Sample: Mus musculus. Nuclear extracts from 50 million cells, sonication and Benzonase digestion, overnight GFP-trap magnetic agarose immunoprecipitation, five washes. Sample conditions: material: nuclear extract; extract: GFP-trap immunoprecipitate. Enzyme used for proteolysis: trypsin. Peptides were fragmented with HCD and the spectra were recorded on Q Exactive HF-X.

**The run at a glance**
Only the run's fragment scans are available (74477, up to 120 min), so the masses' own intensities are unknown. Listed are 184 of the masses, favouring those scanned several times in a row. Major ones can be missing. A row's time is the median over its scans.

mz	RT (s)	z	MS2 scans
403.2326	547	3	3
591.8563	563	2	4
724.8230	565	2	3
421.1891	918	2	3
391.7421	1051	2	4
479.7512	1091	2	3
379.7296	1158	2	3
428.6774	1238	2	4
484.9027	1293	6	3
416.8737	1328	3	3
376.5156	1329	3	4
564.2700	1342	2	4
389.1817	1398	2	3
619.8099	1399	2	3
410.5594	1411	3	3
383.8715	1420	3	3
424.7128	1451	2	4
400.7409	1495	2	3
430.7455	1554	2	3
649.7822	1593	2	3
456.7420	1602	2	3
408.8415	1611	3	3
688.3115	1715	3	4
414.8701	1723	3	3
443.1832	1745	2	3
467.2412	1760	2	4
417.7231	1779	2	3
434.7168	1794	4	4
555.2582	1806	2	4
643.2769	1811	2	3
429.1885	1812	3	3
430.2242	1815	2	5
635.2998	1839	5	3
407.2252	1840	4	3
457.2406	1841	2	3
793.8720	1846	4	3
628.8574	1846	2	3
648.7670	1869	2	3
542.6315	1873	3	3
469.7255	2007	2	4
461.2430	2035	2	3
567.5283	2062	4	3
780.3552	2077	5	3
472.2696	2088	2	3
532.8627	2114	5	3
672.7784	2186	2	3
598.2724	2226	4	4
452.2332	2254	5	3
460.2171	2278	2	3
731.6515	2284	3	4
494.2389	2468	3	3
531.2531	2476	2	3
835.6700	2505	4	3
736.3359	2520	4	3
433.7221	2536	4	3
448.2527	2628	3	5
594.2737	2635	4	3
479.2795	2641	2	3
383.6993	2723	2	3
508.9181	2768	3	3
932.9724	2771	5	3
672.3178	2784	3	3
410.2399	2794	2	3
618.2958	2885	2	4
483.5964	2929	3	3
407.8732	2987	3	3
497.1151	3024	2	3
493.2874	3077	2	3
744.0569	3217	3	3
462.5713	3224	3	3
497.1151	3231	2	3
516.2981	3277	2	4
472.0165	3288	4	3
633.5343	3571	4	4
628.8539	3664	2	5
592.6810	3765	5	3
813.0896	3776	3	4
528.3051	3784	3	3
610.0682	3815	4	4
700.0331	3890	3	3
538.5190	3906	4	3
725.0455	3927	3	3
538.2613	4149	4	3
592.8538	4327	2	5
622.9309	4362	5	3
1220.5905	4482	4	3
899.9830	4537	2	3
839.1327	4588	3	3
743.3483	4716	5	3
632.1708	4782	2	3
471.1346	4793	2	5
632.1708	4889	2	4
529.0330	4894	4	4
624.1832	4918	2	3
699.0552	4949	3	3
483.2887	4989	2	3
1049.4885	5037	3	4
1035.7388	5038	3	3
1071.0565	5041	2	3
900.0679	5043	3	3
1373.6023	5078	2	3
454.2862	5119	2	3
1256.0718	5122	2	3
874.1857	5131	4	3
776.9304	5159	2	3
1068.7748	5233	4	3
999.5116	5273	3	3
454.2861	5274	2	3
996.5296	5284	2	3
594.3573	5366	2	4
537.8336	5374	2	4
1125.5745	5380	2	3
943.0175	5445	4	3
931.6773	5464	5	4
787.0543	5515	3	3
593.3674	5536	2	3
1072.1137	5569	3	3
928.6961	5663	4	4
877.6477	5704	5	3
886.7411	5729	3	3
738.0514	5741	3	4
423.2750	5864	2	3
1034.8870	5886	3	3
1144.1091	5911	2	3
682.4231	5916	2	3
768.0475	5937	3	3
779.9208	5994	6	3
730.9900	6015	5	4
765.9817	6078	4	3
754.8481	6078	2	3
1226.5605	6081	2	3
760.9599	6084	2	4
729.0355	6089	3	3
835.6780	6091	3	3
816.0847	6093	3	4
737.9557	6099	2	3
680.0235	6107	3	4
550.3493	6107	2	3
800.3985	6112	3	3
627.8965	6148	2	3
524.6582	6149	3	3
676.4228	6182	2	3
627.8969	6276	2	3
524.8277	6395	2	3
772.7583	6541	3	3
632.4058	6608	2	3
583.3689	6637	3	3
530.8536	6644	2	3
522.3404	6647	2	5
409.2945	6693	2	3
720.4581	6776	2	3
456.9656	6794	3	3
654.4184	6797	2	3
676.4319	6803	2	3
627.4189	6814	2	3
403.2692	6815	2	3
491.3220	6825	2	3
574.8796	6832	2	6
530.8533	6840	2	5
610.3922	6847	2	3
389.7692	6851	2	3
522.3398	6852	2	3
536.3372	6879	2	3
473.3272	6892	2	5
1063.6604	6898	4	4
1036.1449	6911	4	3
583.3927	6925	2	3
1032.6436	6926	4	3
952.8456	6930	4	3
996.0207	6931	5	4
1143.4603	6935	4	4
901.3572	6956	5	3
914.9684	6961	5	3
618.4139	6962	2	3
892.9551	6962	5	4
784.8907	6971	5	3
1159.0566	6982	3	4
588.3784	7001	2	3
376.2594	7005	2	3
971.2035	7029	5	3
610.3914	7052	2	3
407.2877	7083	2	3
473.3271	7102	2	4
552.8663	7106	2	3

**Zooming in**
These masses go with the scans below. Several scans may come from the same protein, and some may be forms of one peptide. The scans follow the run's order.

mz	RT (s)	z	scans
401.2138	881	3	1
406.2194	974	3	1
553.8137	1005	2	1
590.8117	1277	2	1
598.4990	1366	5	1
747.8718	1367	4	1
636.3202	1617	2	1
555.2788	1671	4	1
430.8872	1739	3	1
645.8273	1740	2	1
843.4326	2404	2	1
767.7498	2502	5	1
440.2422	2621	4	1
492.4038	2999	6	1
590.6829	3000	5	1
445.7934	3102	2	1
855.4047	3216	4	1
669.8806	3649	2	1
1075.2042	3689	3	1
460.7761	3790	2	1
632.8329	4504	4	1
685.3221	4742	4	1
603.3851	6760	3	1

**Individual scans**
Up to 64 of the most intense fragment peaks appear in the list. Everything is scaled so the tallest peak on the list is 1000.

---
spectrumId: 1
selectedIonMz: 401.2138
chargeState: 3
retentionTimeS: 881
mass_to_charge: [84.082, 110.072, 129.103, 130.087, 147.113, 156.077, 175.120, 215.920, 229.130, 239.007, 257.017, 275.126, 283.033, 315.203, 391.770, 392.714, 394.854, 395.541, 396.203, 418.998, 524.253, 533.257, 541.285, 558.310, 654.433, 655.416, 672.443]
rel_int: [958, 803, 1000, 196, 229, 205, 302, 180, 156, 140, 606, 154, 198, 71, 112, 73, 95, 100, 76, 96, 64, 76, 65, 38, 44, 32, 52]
Ions assigned: none made
Proposed sequence: no confident match

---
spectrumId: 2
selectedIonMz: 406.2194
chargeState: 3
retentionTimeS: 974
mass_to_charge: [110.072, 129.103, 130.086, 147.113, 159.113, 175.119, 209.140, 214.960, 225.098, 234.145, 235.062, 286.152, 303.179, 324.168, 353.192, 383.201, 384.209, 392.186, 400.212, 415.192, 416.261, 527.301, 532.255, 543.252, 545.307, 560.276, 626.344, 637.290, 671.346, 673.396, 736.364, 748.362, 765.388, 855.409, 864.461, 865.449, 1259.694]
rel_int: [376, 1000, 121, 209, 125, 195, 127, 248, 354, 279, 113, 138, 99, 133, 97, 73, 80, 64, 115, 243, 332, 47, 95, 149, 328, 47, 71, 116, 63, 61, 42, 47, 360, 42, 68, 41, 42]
Ions assigned: 147.11 -> y1 | 234.15 -> y2 | 765.39 -> y6 | 383.20 -> y6²⁺ | 864.46 -> y7 | 353.19 -> b3 | 129.10 -> y1-H2O | 130.09 -> y1-NH3 | 748.36 -> y6-NH3 | 400.21 -> precursor-H2O³⁺ | 324.17 -> internal SHV | 532.26 -> internal PYRD | 110.07 -> imm. H
Proposed sequence: KSHVPYRDSK [probable]
Probable co-eluting peptide: REEQKELQR, 3+, precursor 405.89. Ions: 175.12 -> y1 | 286.15 -> b2 | 303.18 -> y2 | 415.19 -> b3 | 416.26 -> y3 | 543.25 -> b4 | 545.31 -> y4 | 671.35 -> b5

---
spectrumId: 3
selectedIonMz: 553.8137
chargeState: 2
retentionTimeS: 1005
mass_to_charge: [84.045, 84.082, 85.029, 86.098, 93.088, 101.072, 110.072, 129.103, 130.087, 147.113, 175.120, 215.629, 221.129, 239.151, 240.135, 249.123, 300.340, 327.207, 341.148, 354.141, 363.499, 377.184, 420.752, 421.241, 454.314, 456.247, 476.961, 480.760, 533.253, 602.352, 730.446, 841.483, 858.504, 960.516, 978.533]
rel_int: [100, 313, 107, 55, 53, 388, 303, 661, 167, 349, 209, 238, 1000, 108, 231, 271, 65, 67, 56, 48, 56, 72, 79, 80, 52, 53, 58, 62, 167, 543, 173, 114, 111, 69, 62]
Ions assigned: 147.11 -> y1 | 602.35 -> y5 | 730.45 -> y6 | 858.50 -> y7 | 249.12 -> b2 | 377.18 -> b3 | 960.52 -> b8 | 480.76 -> b8²⁺ | 129.10 -> y1-H2O | 130.09 -> y1-NH3 | 841.48 -> y7-NH3 | 420.75 -> y7-H2O²⁺ | 421.24 -> y7-NH3²⁺ | 221.13 -> a2 | 456.25 -> internal PTKE | 84.05 -> imm. E-H2O | 84.08 -> imm. K-NH3 | 101.07 -> imm. Q
Proposed sequence: TFQKPTKEK [confident]

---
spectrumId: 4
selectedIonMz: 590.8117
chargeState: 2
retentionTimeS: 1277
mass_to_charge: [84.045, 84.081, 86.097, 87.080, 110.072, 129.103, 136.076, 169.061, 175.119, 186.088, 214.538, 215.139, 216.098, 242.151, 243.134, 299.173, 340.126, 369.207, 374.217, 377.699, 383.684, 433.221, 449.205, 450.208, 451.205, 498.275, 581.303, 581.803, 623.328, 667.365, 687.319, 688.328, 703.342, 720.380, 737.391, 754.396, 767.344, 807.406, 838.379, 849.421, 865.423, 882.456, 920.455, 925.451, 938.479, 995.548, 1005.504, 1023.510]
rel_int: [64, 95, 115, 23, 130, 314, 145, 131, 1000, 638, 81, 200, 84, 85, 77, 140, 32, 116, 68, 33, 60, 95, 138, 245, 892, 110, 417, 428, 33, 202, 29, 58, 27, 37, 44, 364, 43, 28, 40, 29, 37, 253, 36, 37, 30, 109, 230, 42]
Ions assigned: 175.12 -> y1 | 374.22 -> y3 | 667.37 -> y6 | 754.40 -> y7 | 377.70 -> y7²⁺ | 882.46 -> y8 | 995.55 -> y9 | 498.28 -> y9²⁺ | 186.09 -> b2 | 299.17 -> b3 | 807.41 -> b8 | 865.42 -> y8-NH3 | 433.22 -> y8-NH3²⁺ | 169.06 -> b2-NH3 | 581.80 -> precursor-H2O²⁺ | 216.10 -> internal QS | 242.15 -> internal QL | 84.05 -> imm. Q-NH3 | 86.10 -> imm. L/I | 110.07 -> imm. H
Proposed sequence: GQLQSHGVQAR [confident]

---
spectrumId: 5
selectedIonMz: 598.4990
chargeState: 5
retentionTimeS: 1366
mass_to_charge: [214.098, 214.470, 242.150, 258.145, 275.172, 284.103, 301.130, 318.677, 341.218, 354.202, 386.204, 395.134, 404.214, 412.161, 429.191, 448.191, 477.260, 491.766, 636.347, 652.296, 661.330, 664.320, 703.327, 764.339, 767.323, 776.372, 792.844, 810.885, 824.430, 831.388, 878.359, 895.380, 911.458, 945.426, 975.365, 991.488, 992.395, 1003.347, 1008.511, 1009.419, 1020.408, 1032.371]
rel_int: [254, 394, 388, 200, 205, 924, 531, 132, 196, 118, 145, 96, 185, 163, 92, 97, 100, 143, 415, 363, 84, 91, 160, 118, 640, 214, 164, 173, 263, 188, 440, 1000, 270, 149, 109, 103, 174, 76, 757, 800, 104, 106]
Ions assigned: 636.35 -> y6 | 318.68 -> y6²⁺ | 824.43 -> y8 | 911.46 -> y9 | 1008.51 -> y10 | 242.15 -> b2 | 386.20 -> b4 | 991.49 -> y10-NH3
Proposed sequence: LQSGETAKEEKHPASAQSTPSSTPHASPK [possible]
Probable co-eluting peptide: WNQDTM(ox)EQK, 2+, precursor 598.26. Ions: 275.17 -> y2 | 301.13 -> b2 | 404.21 -> y3 | 429.19 -> b3 | 652.30 -> y5 | 767.32 -> y6 | 895.38 -> y7

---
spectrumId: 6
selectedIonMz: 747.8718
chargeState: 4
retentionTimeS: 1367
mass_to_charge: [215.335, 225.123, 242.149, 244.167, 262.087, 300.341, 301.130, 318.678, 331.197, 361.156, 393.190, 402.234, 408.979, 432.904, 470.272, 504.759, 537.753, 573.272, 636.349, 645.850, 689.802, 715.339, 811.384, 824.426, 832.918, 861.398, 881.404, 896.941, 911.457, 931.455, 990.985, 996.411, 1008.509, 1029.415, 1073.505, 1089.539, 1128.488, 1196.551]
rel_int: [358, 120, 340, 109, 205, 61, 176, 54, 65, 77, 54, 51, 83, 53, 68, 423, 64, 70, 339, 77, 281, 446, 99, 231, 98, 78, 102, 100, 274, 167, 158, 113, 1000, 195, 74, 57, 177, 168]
Ions assigned: 244.17 -> y2 | 331.20 -> y3 | 402.23 -> y4 | 636.35 -> y6 | 318.68 -> y6²⁺ | 824.43 -> y8 | 911.46 -> y9 | 1008.51 -> y10 | 504.76 -> y10²⁺ | 242.15 -> b2 | 1073.51 -> b10 | 832.92 -> b16²⁺ | 896.94 -> b17²⁺ | 990.99 -> b19²⁺ | 225.12 -> b2-NH3 | 931.46 -> b18-H2O²⁺ | 393.19 -> internal HPAS
Proposed sequence: LQSGETAKEEKHPASAQSTPSSTPHASPK [probable]

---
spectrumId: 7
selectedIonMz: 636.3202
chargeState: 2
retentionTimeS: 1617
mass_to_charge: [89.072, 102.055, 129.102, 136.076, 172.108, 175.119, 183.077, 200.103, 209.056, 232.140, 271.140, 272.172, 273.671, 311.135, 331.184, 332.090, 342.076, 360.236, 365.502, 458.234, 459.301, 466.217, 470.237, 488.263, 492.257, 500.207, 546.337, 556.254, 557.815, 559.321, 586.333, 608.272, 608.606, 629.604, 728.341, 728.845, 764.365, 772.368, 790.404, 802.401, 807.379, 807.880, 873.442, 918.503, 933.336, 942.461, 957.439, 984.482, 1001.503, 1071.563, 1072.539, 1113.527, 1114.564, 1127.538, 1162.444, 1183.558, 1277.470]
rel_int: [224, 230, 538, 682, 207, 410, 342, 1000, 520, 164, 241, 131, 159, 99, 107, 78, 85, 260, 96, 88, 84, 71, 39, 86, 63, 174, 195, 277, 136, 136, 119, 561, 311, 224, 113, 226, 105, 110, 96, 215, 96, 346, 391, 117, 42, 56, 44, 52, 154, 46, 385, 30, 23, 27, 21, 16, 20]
Ions assigned: 175.12 -> y1 | 559.32 -> y5 | 802.40 -> y7 | 873.44 -> y8 | 1001.50 -> y9 | 1072.54 -> y10 | 200.10 -> b2 | 271.14 -> b3 | 470.24 -> b5 | 984.48 -> y9-NH3 | 183.08 -> b2-NH3 | 172.11 -> a2 | 102.06 -> imm. E
Proposed sequence: AQAQAQDAELAR [confident]

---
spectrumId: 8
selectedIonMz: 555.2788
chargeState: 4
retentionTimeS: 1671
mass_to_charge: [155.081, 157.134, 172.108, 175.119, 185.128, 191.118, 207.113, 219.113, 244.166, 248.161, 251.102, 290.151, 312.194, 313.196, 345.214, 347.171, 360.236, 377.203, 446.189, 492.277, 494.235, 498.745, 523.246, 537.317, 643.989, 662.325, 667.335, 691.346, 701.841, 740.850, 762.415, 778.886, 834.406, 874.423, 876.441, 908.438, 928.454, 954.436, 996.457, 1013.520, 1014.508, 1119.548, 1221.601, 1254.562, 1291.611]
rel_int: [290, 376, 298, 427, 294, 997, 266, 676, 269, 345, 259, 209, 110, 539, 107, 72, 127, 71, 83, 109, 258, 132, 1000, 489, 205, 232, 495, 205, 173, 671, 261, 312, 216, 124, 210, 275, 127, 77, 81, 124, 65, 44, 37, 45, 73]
Ions assigned: 248.16 -> y2 | 377.20 -> y3 | 876.44 -> y8 | 778.89 -> y14²⁺ | 908.44 -> y16²⁺ | 667.34 -> y18³⁺ | 219.11 -> b2 | 290.15 -> b3 | 701.84 -> y13-NH3²⁺ | 834.41 -> y15-NH3²⁺ | 191.12 -> a2
Proposed sequence: FAALMQHQATDKDQAGKETK [probable]

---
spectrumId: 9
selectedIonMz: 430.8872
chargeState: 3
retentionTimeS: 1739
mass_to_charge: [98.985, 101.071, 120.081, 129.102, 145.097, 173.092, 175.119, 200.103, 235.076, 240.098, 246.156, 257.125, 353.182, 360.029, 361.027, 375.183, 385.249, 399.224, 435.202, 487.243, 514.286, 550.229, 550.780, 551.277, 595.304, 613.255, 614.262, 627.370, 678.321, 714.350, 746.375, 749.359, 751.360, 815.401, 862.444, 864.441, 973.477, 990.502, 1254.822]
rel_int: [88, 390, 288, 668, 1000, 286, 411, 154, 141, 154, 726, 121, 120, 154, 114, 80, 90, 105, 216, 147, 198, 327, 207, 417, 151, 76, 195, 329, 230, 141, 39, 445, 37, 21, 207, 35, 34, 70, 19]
Ions assigned: 175.12 -> y1 | 435.20 -> y3 | 550.23 -> y4 | 678.32 -> y5 | 749.36 -> y6 | 375.18 -> y6²⁺ | 862.44 -> y7 | 990.50 -> y8 | 595.30 -> y10²⁺ | 173.09 -> b2 | 973.48 -> y8-NH3 | 487.24 -> y8-NH3²⁺ | 550.78 -> y9-H2O²⁺ | 551.28 -> y9-NH3²⁺ | 145.10 -> a2 | 200.10 -> internal AQ | 257.13 -> internal QQ | 101.07 -> imm. Q
Proposed sequence: TAQQIAKDMER [confident]

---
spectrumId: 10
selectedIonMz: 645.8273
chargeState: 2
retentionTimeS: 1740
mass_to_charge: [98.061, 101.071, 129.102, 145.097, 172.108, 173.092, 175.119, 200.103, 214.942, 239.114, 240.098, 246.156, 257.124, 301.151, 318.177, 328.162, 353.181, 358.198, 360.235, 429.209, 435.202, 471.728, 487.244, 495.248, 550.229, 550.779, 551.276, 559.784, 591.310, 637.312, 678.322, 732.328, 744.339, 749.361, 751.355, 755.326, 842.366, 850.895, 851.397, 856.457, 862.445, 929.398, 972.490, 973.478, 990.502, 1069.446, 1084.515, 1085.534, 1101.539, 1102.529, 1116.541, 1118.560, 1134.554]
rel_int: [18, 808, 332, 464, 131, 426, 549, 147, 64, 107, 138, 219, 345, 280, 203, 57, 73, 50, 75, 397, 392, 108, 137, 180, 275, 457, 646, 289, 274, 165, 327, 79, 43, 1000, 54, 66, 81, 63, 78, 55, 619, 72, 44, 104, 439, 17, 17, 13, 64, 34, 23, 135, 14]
The same neutral mass as scan 9, in a different charge state and at about the same time. Recurring here: scan 9's b2, y1, y3, y4, y5, y6, y7 and y8.
Ions assigned: 175.12 -> y1 | 435.20 -> y3 | 550.23 -> y4 | 678.32 -> y5 | 749.36 -> y6 | 862.45 -> y7 | 990.50 -> y8 | 1118.56 -> y9 | 559.78 -> y9²⁺ | 173.09 -> b2 | 301.15 -> b3 | 429.21 -> b4 | 856.46 -> b8 | 1116.54 -> b10 | 732.33 -> y6-NH3 | 972.49 -> y8-H2O | 973.48 -> y8-NH3 | 487.24 -> y8-NH3²⁺ | 1101.54 -> y9-NH3 | 550.78 -> y9-H2O²⁺ | 551.28 -> y9-NH3²⁺ | 145.10 -> a2 | 637.31 -> precursor-NH3²⁺ | 172.11 -> internal AQ-CO | 200.10 -> internal AQ | 257.12 -> internal QQ | 328.16 -> internal AQQ | 101.07 -> imm. Q
Proposed sequence: TAQQIAKDMER [confident]

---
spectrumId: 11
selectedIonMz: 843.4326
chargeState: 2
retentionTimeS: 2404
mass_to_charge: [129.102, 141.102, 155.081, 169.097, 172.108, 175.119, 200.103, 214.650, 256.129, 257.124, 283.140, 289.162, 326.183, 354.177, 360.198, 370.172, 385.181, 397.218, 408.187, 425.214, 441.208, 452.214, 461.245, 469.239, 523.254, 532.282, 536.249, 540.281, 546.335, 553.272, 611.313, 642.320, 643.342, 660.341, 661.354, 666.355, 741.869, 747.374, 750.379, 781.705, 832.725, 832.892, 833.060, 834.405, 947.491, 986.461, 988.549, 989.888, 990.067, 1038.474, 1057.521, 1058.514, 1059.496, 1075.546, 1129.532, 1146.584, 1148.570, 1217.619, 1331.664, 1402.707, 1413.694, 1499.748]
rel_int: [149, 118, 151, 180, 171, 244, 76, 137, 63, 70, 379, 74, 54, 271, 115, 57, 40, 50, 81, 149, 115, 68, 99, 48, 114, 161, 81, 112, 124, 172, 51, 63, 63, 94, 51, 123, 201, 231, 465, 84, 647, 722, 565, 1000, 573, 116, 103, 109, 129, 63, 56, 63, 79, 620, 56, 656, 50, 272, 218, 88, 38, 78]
Ions assigned: 175.12 -> y1 | 289.16 -> y2 | 360.20 -> y3 | 461.25 -> y4 | 532.28 -> y5 | 660.34 -> y6 | 747.37 -> y7 | 834.41 -> y8 | 947.49 -> y9 | 1075.55 -> y10 | 1146.58 -> y11 | 1217.62 -> y12 | 1331.66 -> y13 | 1402.71 -> y14 | 1499.75 -> y15 | 750.38 -> y15²⁺ | 469.24 -> b5 | 540.28 -> b6 | 611.31 -> b7 | 1058.51 -> y10-NH3 | 741.87 -> y15-NH3²⁺ | 169.10 -> b2-H2O | 452.21 -> b5-NH3 | 523.25 -> b6-NH3 | 172.11 -> internal AQ-CO | 200.10 -> internal AQ | 256.13 -> internal SPA | 257.12 -> internal ANA | 283.14 -> internal PAN | 354.18 -> internal PANA | 370.17 -> internal SPAN | 385.18 -> internal NAAQ | 425.21 -> internal PANAA | 553.27 -> internal PANAAQ
Proposed sequence: VSPANAAQISSQATANR [confident]

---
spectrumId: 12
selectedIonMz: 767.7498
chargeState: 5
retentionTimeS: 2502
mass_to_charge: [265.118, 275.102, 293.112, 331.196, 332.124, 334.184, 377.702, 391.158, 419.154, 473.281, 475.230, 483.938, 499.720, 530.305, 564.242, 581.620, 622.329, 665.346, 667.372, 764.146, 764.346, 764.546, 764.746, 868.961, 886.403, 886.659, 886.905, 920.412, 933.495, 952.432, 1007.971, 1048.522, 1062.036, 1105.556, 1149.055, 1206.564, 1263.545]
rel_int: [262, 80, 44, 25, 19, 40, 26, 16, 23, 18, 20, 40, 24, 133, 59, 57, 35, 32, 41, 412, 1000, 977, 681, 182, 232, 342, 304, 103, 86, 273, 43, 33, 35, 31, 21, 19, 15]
Ions assigned: 473.28 -> y4 | 530.31 -> y5 | 667.37 -> y6 | 334.18 -> y6²⁺ | 377.70 -> y7²⁺ | 483.94 -> y13³⁺ | 868.96 -> y16²⁺ | 622.33 -> y17³⁺ | 665.35 -> y18³⁺ | 1062.04 -> y19²⁺ | 1105.56 -> y20²⁺ | 1149.06 -> y21²⁺ | 1206.56 -> y22²⁺ | 293.11 -> b2 | 275.10 -> b2-H2O | 332.12 -> b3-H2O | 419.15 -> b4-H2O | 499.72 -> b9-H2O²⁺ | 564.24 -> b10-H2O²⁺ | 265.12 -> a2 | 764.15 -> precursor-H2O⁵⁺ | 764.35 -> precursor-NH3⁵⁺ | 764.55 -> precursor-NH3⁵⁺ 13C | 764.75 -> precursor-NH3⁵⁺ 13C2
Proposed sequence: EYGSQEGKHEYDDSSEEQSAEIRGQLQSHGVQAR [probable]

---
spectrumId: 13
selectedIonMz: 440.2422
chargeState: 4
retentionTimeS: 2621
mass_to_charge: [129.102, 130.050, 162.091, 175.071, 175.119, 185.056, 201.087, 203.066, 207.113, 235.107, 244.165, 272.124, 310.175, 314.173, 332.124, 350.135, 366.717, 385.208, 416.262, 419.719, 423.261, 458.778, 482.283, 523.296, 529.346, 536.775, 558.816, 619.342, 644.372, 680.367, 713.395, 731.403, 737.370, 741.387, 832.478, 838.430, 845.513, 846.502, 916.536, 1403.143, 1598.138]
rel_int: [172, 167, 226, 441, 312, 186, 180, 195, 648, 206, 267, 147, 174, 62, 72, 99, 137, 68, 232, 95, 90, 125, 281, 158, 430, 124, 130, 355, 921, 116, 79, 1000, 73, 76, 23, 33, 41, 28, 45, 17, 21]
Ions assigned: none made
Proposed sequence: unassigned

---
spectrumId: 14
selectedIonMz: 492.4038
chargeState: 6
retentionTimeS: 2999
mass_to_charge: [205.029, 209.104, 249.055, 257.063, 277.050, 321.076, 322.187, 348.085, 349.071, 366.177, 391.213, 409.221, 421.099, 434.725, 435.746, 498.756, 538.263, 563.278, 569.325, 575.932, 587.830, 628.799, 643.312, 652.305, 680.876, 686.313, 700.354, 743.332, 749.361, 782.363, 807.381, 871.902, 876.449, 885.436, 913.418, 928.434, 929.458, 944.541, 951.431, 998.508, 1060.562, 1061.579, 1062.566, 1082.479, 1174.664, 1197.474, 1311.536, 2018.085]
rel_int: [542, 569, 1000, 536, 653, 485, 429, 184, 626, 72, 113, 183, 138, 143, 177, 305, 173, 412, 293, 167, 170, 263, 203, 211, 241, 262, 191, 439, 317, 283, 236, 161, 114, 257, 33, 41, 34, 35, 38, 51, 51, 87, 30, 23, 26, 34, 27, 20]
Ions assigned: 434.73 -> y6²⁺ | 498.76 -> y7²⁺ | 563.28 -> y8²⁺ | 628.80 -> y9²⁺ | 686.31 -> y10²⁺ | 743.33 -> y11²⁺ | 807.38 -> y12²⁺ | 871.90 -> y13²⁺ | 928.43 -> y14²⁺ | 209.10 -> b2 | 322.19 -> b3 | 409.22 -> b4 | 538.26 -> b5 | 652.31 -> b6 | 391.21 -> b4-H2O
Proposed sequence: AHLSENELEALEKNDMEQMKYRDR [confident]

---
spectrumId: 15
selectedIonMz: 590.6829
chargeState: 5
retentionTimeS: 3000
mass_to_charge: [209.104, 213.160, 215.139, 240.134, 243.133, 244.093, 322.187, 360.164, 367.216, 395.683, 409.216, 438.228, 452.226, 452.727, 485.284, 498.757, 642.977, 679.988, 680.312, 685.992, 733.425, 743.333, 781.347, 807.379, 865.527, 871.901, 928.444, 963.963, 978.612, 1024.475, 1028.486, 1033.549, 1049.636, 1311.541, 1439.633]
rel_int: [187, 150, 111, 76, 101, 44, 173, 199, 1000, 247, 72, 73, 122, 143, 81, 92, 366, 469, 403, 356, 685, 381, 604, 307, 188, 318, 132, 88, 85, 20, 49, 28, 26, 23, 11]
The same neutral mass as scan 14, in a different charge state and at about the same time. Recurring here: that scan's b2, b3, b4, y7²⁺, y11²⁺, y12²⁺, y13²⁺ and y14²⁺.
Ions assigned: 498.76 -> y7²⁺ | 743.33 -> y11²⁺ | 807.38 -> y12²⁺ | 871.90 -> y13²⁺ | 928.44 -> y14²⁺ | 963.96 -> y15²⁺ | 642.98 -> y15³⁺ | 1028.49 -> y16²⁺ | 685.99 -> y16³⁺ | 209.10 -> b2 | 322.19 -> b3 | 409.22 -> b4 | 781.35 -> b7 | 215.14 -> internal EL-CO | 243.13 -> internal EL | 244.09 -> internal EN
Proposed sequence: AHLSENELEALEKNDMEQMKYRDR [probable]

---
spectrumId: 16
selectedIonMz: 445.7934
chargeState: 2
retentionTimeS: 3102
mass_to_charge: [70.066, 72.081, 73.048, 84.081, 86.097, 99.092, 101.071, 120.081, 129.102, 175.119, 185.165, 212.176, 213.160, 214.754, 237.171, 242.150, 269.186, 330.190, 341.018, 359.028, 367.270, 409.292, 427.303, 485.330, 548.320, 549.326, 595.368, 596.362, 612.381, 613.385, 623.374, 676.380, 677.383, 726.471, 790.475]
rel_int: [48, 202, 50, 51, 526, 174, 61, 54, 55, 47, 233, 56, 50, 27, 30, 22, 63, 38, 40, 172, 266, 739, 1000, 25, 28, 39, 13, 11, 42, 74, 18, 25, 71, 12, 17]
Ions assigned: none made
Proposed sequence: no reliable match

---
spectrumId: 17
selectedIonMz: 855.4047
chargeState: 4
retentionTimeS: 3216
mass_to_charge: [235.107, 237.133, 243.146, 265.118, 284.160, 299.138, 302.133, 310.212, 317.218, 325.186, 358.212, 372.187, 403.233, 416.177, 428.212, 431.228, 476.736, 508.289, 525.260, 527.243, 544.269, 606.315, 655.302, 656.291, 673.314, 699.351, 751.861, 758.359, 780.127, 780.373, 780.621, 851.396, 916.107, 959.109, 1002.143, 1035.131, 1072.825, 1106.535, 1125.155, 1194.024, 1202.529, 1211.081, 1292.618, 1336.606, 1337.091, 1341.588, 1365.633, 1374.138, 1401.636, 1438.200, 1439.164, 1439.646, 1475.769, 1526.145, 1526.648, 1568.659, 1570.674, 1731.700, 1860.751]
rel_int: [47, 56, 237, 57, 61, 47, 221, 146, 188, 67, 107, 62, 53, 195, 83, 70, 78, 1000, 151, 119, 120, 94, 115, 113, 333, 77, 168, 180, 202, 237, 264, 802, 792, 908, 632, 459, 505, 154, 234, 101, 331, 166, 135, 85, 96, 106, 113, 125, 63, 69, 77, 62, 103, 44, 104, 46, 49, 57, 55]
Ions assigned: 317.22 -> y3 | 508.29 -> y10²⁺ | 606.32 -> y17³⁺ | 916.11 -> y24³⁺ | 959.11 -> y25³⁺ | 780.13 -> y27⁴⁺ | 302.13 -> b3 | 416.18 -> b4 | 544.27 -> b5 | 673.31 -> b6 | 1202.53 -> b20²⁺ | 431.23 -> y4-NH3 | 527.24 -> b5-NH3 | 655.30 -> b6-H2O | 656.29 -> b6-NH3 | 1194.02 -> b20-NH3²⁺ | 243.15 -> internal NK | 265.12 -> internal YT | 372.19 -> internal NKE | 780.37 -> y27⁴⁺ 13C | 780.62 -> y27⁴⁺ 13C2
Proposed sequence: SDVNKEYYTQNMEREISNSDGTRPVGMLGK [possible]

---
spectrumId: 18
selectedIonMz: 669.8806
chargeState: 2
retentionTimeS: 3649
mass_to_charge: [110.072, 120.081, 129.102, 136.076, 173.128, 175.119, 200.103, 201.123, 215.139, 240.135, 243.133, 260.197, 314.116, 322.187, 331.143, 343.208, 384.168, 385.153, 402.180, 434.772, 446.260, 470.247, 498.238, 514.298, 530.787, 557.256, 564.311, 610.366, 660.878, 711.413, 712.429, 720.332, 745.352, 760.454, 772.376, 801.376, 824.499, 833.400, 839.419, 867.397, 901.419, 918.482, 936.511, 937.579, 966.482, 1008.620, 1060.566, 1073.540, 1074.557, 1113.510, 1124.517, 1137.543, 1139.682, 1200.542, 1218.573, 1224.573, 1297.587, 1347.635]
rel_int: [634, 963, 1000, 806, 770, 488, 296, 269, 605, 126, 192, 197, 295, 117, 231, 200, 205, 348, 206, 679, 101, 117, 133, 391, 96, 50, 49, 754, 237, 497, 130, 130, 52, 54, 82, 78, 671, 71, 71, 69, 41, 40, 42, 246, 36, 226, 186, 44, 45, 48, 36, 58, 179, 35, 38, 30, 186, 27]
Ions assigned: 175.12 -> y1 | 343.21 -> y3 | 610.37 -> y6 | 711.41 -> y7 | 824.50 -> y8 | 937.58 -> y9 | 1008.62 -> y10 | 200.10 -> b2 | 331.14 -> b3 | 402.18 -> b4 | 314.12 -> b3-NH3 | 384.17 -> b4-H2O | 385.15 -> b4-NH3 | 498.24 -> b5-NH3 | 660.88 -> precursor-H2O²⁺
Proposed sequence: QAMAILTPAVPAR [confident]

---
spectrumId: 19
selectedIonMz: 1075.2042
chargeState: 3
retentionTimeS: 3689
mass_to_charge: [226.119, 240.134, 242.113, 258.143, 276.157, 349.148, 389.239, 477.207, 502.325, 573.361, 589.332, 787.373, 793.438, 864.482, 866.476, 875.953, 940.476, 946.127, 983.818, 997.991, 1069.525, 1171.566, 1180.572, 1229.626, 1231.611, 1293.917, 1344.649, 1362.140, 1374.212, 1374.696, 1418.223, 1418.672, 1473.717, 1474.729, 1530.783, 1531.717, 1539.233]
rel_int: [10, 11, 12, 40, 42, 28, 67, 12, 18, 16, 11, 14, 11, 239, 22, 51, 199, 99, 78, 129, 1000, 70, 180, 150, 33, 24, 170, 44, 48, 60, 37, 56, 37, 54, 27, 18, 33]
Ions assigned: 276.16 -> y2 | 389.24 -> y3 | 502.33 -> y4 | 573.36 -> y5 | 793.44 -> y7 | 864.48 -> y8 | 875.95 -> y16²⁺ | 940.48 -> y17²⁺ | 997.99 -> y18²⁺ | 1374.21 -> y25²⁺ | 349.15 -> b3 | 477.21 -> b4 | 1229.63 -> b11 | 1344.65 -> b12 | 1473.72 -> b13 | 1180.57 -> b21²⁺ | 1474.73 -> b27²⁺ | 1539.23 -> b28²⁺ | 258.14 -> y2-H2O | 1171.57 -> b21-H2O²⁺ | 1069.53 -> precursor-NH3³⁺ | 226.12 -> internal QP
Proposed sequence: NSFQPISALRDDERRESATADAGYAILEK [probable]

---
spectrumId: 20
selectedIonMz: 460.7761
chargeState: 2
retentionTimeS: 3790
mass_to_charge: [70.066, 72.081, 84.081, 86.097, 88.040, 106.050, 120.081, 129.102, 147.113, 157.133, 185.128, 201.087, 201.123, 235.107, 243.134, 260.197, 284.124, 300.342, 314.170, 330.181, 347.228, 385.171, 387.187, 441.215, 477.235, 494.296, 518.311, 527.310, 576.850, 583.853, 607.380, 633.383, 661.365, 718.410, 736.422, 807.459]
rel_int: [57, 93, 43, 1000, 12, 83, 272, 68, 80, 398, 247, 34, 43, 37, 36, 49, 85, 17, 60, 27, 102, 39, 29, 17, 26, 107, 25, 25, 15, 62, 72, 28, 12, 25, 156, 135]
Ions assigned: 147.11 -> y1 | 260.20 -> y2 | 347.23 -> y3 | 494.30 -> y4 | 607.38 -> y5 | 736.42 -> y6 | 807.46 -> y7 | 185.13 -> b2 | 314.17 -> b3 | 129.10 -> y1-H2O | 718.41 -> y6-H2O | 157.13 -> a2 | 201.09 -> internal AE | 201.12 -> internal SL | 235.11 -> internal FS | 243.13 -> internal EI | 477.24 -> internal EIFS | 84.08 -> imm. K-NH3 | 86.10 -> imm. L/I | 120.08 -> imm. F
Proposed sequence: LAEIFSLK [confident]

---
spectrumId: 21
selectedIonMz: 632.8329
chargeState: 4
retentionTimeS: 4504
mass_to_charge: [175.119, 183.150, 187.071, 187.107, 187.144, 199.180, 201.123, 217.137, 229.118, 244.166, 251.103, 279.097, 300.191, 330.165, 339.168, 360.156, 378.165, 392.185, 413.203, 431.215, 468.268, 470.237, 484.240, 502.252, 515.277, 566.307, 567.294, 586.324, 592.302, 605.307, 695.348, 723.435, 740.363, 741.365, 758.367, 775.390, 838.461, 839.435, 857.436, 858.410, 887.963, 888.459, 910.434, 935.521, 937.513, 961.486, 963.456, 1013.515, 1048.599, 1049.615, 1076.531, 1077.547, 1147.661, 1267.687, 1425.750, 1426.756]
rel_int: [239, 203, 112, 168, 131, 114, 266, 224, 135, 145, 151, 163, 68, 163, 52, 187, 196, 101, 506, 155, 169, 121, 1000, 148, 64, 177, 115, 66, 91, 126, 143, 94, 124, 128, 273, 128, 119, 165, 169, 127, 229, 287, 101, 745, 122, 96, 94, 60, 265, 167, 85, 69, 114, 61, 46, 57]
Ions assigned: 723.44 -> y6 | 838.46 -> y7 | 935.52 -> y8 | 468.27 -> y8²⁺ | 1048.60 -> y9 | 1147.66 -> y10 | 1425.75 -> y12 | 758.37 -> b7 | 857.44 -> b8 | 740.36 -> b7-H2O | 839.44 -> b8-H2O | 360.16 -> internal MID | 378.17 -> internal DYV | 741.37 -> b7-H2O 13C | 1426.76 -> y12 13C
Proposed sequence: LKGEDNTVMIDYVLPDFSTIKK at M+2 [probable]

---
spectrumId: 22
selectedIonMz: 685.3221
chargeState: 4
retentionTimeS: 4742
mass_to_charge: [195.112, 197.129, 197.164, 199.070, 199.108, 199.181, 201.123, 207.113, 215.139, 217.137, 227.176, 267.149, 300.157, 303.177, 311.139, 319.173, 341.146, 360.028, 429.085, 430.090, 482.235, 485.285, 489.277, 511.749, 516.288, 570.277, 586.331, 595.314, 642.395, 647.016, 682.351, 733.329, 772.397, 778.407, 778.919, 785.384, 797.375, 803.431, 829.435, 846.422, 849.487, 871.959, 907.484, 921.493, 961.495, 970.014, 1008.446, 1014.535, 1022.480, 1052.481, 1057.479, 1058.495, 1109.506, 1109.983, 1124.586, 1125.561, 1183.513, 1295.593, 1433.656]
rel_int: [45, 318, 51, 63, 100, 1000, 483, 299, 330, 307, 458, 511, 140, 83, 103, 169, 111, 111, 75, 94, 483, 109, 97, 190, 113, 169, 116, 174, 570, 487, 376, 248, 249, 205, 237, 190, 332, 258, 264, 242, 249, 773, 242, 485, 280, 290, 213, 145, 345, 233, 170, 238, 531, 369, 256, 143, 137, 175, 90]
Ions assigned: 319.17 -> y3 | 482.24 -> y4 | 595.31 -> y5 | 682.35 -> y6 | 797.38 -> y7 | 511.75 -> y9²⁺ | 1109.51 -> y10 | 1295.59 -> y11 | 227.18 -> b2 | 1022.48 -> b9 | 199.18 -> a2 | 341.15 -> internal PQD
Proposed sequence: LIFFDGEEAFHHWSPQDSLYGSR [probable]

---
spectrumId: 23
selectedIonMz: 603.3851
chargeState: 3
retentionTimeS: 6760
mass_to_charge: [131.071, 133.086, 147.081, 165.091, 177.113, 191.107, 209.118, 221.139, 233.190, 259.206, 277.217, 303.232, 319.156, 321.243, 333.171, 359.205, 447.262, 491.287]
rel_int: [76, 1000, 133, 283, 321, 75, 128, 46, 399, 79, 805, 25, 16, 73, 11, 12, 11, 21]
Ions assigned: none made
Proposed sequence: none found

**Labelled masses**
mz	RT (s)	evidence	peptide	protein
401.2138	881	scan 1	unknown	-
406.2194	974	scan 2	KSHVPYRDSK	Kif18b
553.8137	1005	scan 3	TFQKPTKEK	Kif18b
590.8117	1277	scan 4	GQLQSHGVQAR	Rbm10
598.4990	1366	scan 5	LQSGETAKEEKHPASAQSTPSSTPHASPK (uncertain)	P33monox, if the peptide is right
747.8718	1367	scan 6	LQSGETAKEEKHPASAQSTPSSTPHASPK	P33monox
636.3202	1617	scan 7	AQAQAQDAELAR	N4bp3
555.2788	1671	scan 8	FAALMQHQATDKDQAGKETK	Dbr1
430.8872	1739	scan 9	TAQQIAKDMER	Rbm10 (or a close relative)
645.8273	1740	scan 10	TAQQIAKDMER	Rbm10 (or a close relative)
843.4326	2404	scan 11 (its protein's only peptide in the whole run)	VSPANAAQISSQATANR	Kctd18 (rests on one peptide)
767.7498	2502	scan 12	EYGSQEGKHEYDDSSEEQSAEIRGQLQSHGVQAR	a variant or close relative of Rbm10
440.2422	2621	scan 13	unknown	-
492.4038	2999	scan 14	AHLSENELEALEKNDMEQMKYRDR	Rbm10
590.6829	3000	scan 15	AHLSENELEALEKNDMEQMKYRDR	Rbm10
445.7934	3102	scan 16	unknown	-
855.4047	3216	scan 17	SDVNKEYYTQNMEREISNSDGTRPVGMLGK (uncertain)	Rbm22, if the peptide is right
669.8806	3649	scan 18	QAMAILTPAVPAR	Trrap
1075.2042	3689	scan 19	NSFQPISALRDDERRESATADAGYAILEK	Rbm10
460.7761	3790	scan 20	LAEIFSLK	N4bp3
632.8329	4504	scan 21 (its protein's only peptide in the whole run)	LKGEDNTVMIDYVLPDFSTIKK at M+2	Actr6 (rests on one peptide)
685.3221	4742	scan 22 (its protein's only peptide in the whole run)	LIFFDGEEAFHHWSPQDSLYGSR	Qpct (rests on one peptide)
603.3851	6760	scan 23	unknown	-

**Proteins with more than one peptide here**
- Scans 2 and 3: 2 peptides of Kinesin-like protein KIF18B (Kif18b, Q6PFD6). These scans cover residues 300-309 and 615-623 of its 834 residues.
- Scans 4, 9, 10, 12, 14, 15 and 19: 5 peptides of RNA-binding protein 10 (Rbm10, Q99KG3) or of its close relatives.
- Scans 7 and 20: 2 peptides of NEDD4-binding protein 3 (N4bp3, Q8C7U1). These scans cover residues 388-395 and 403-414 of its 537 residues.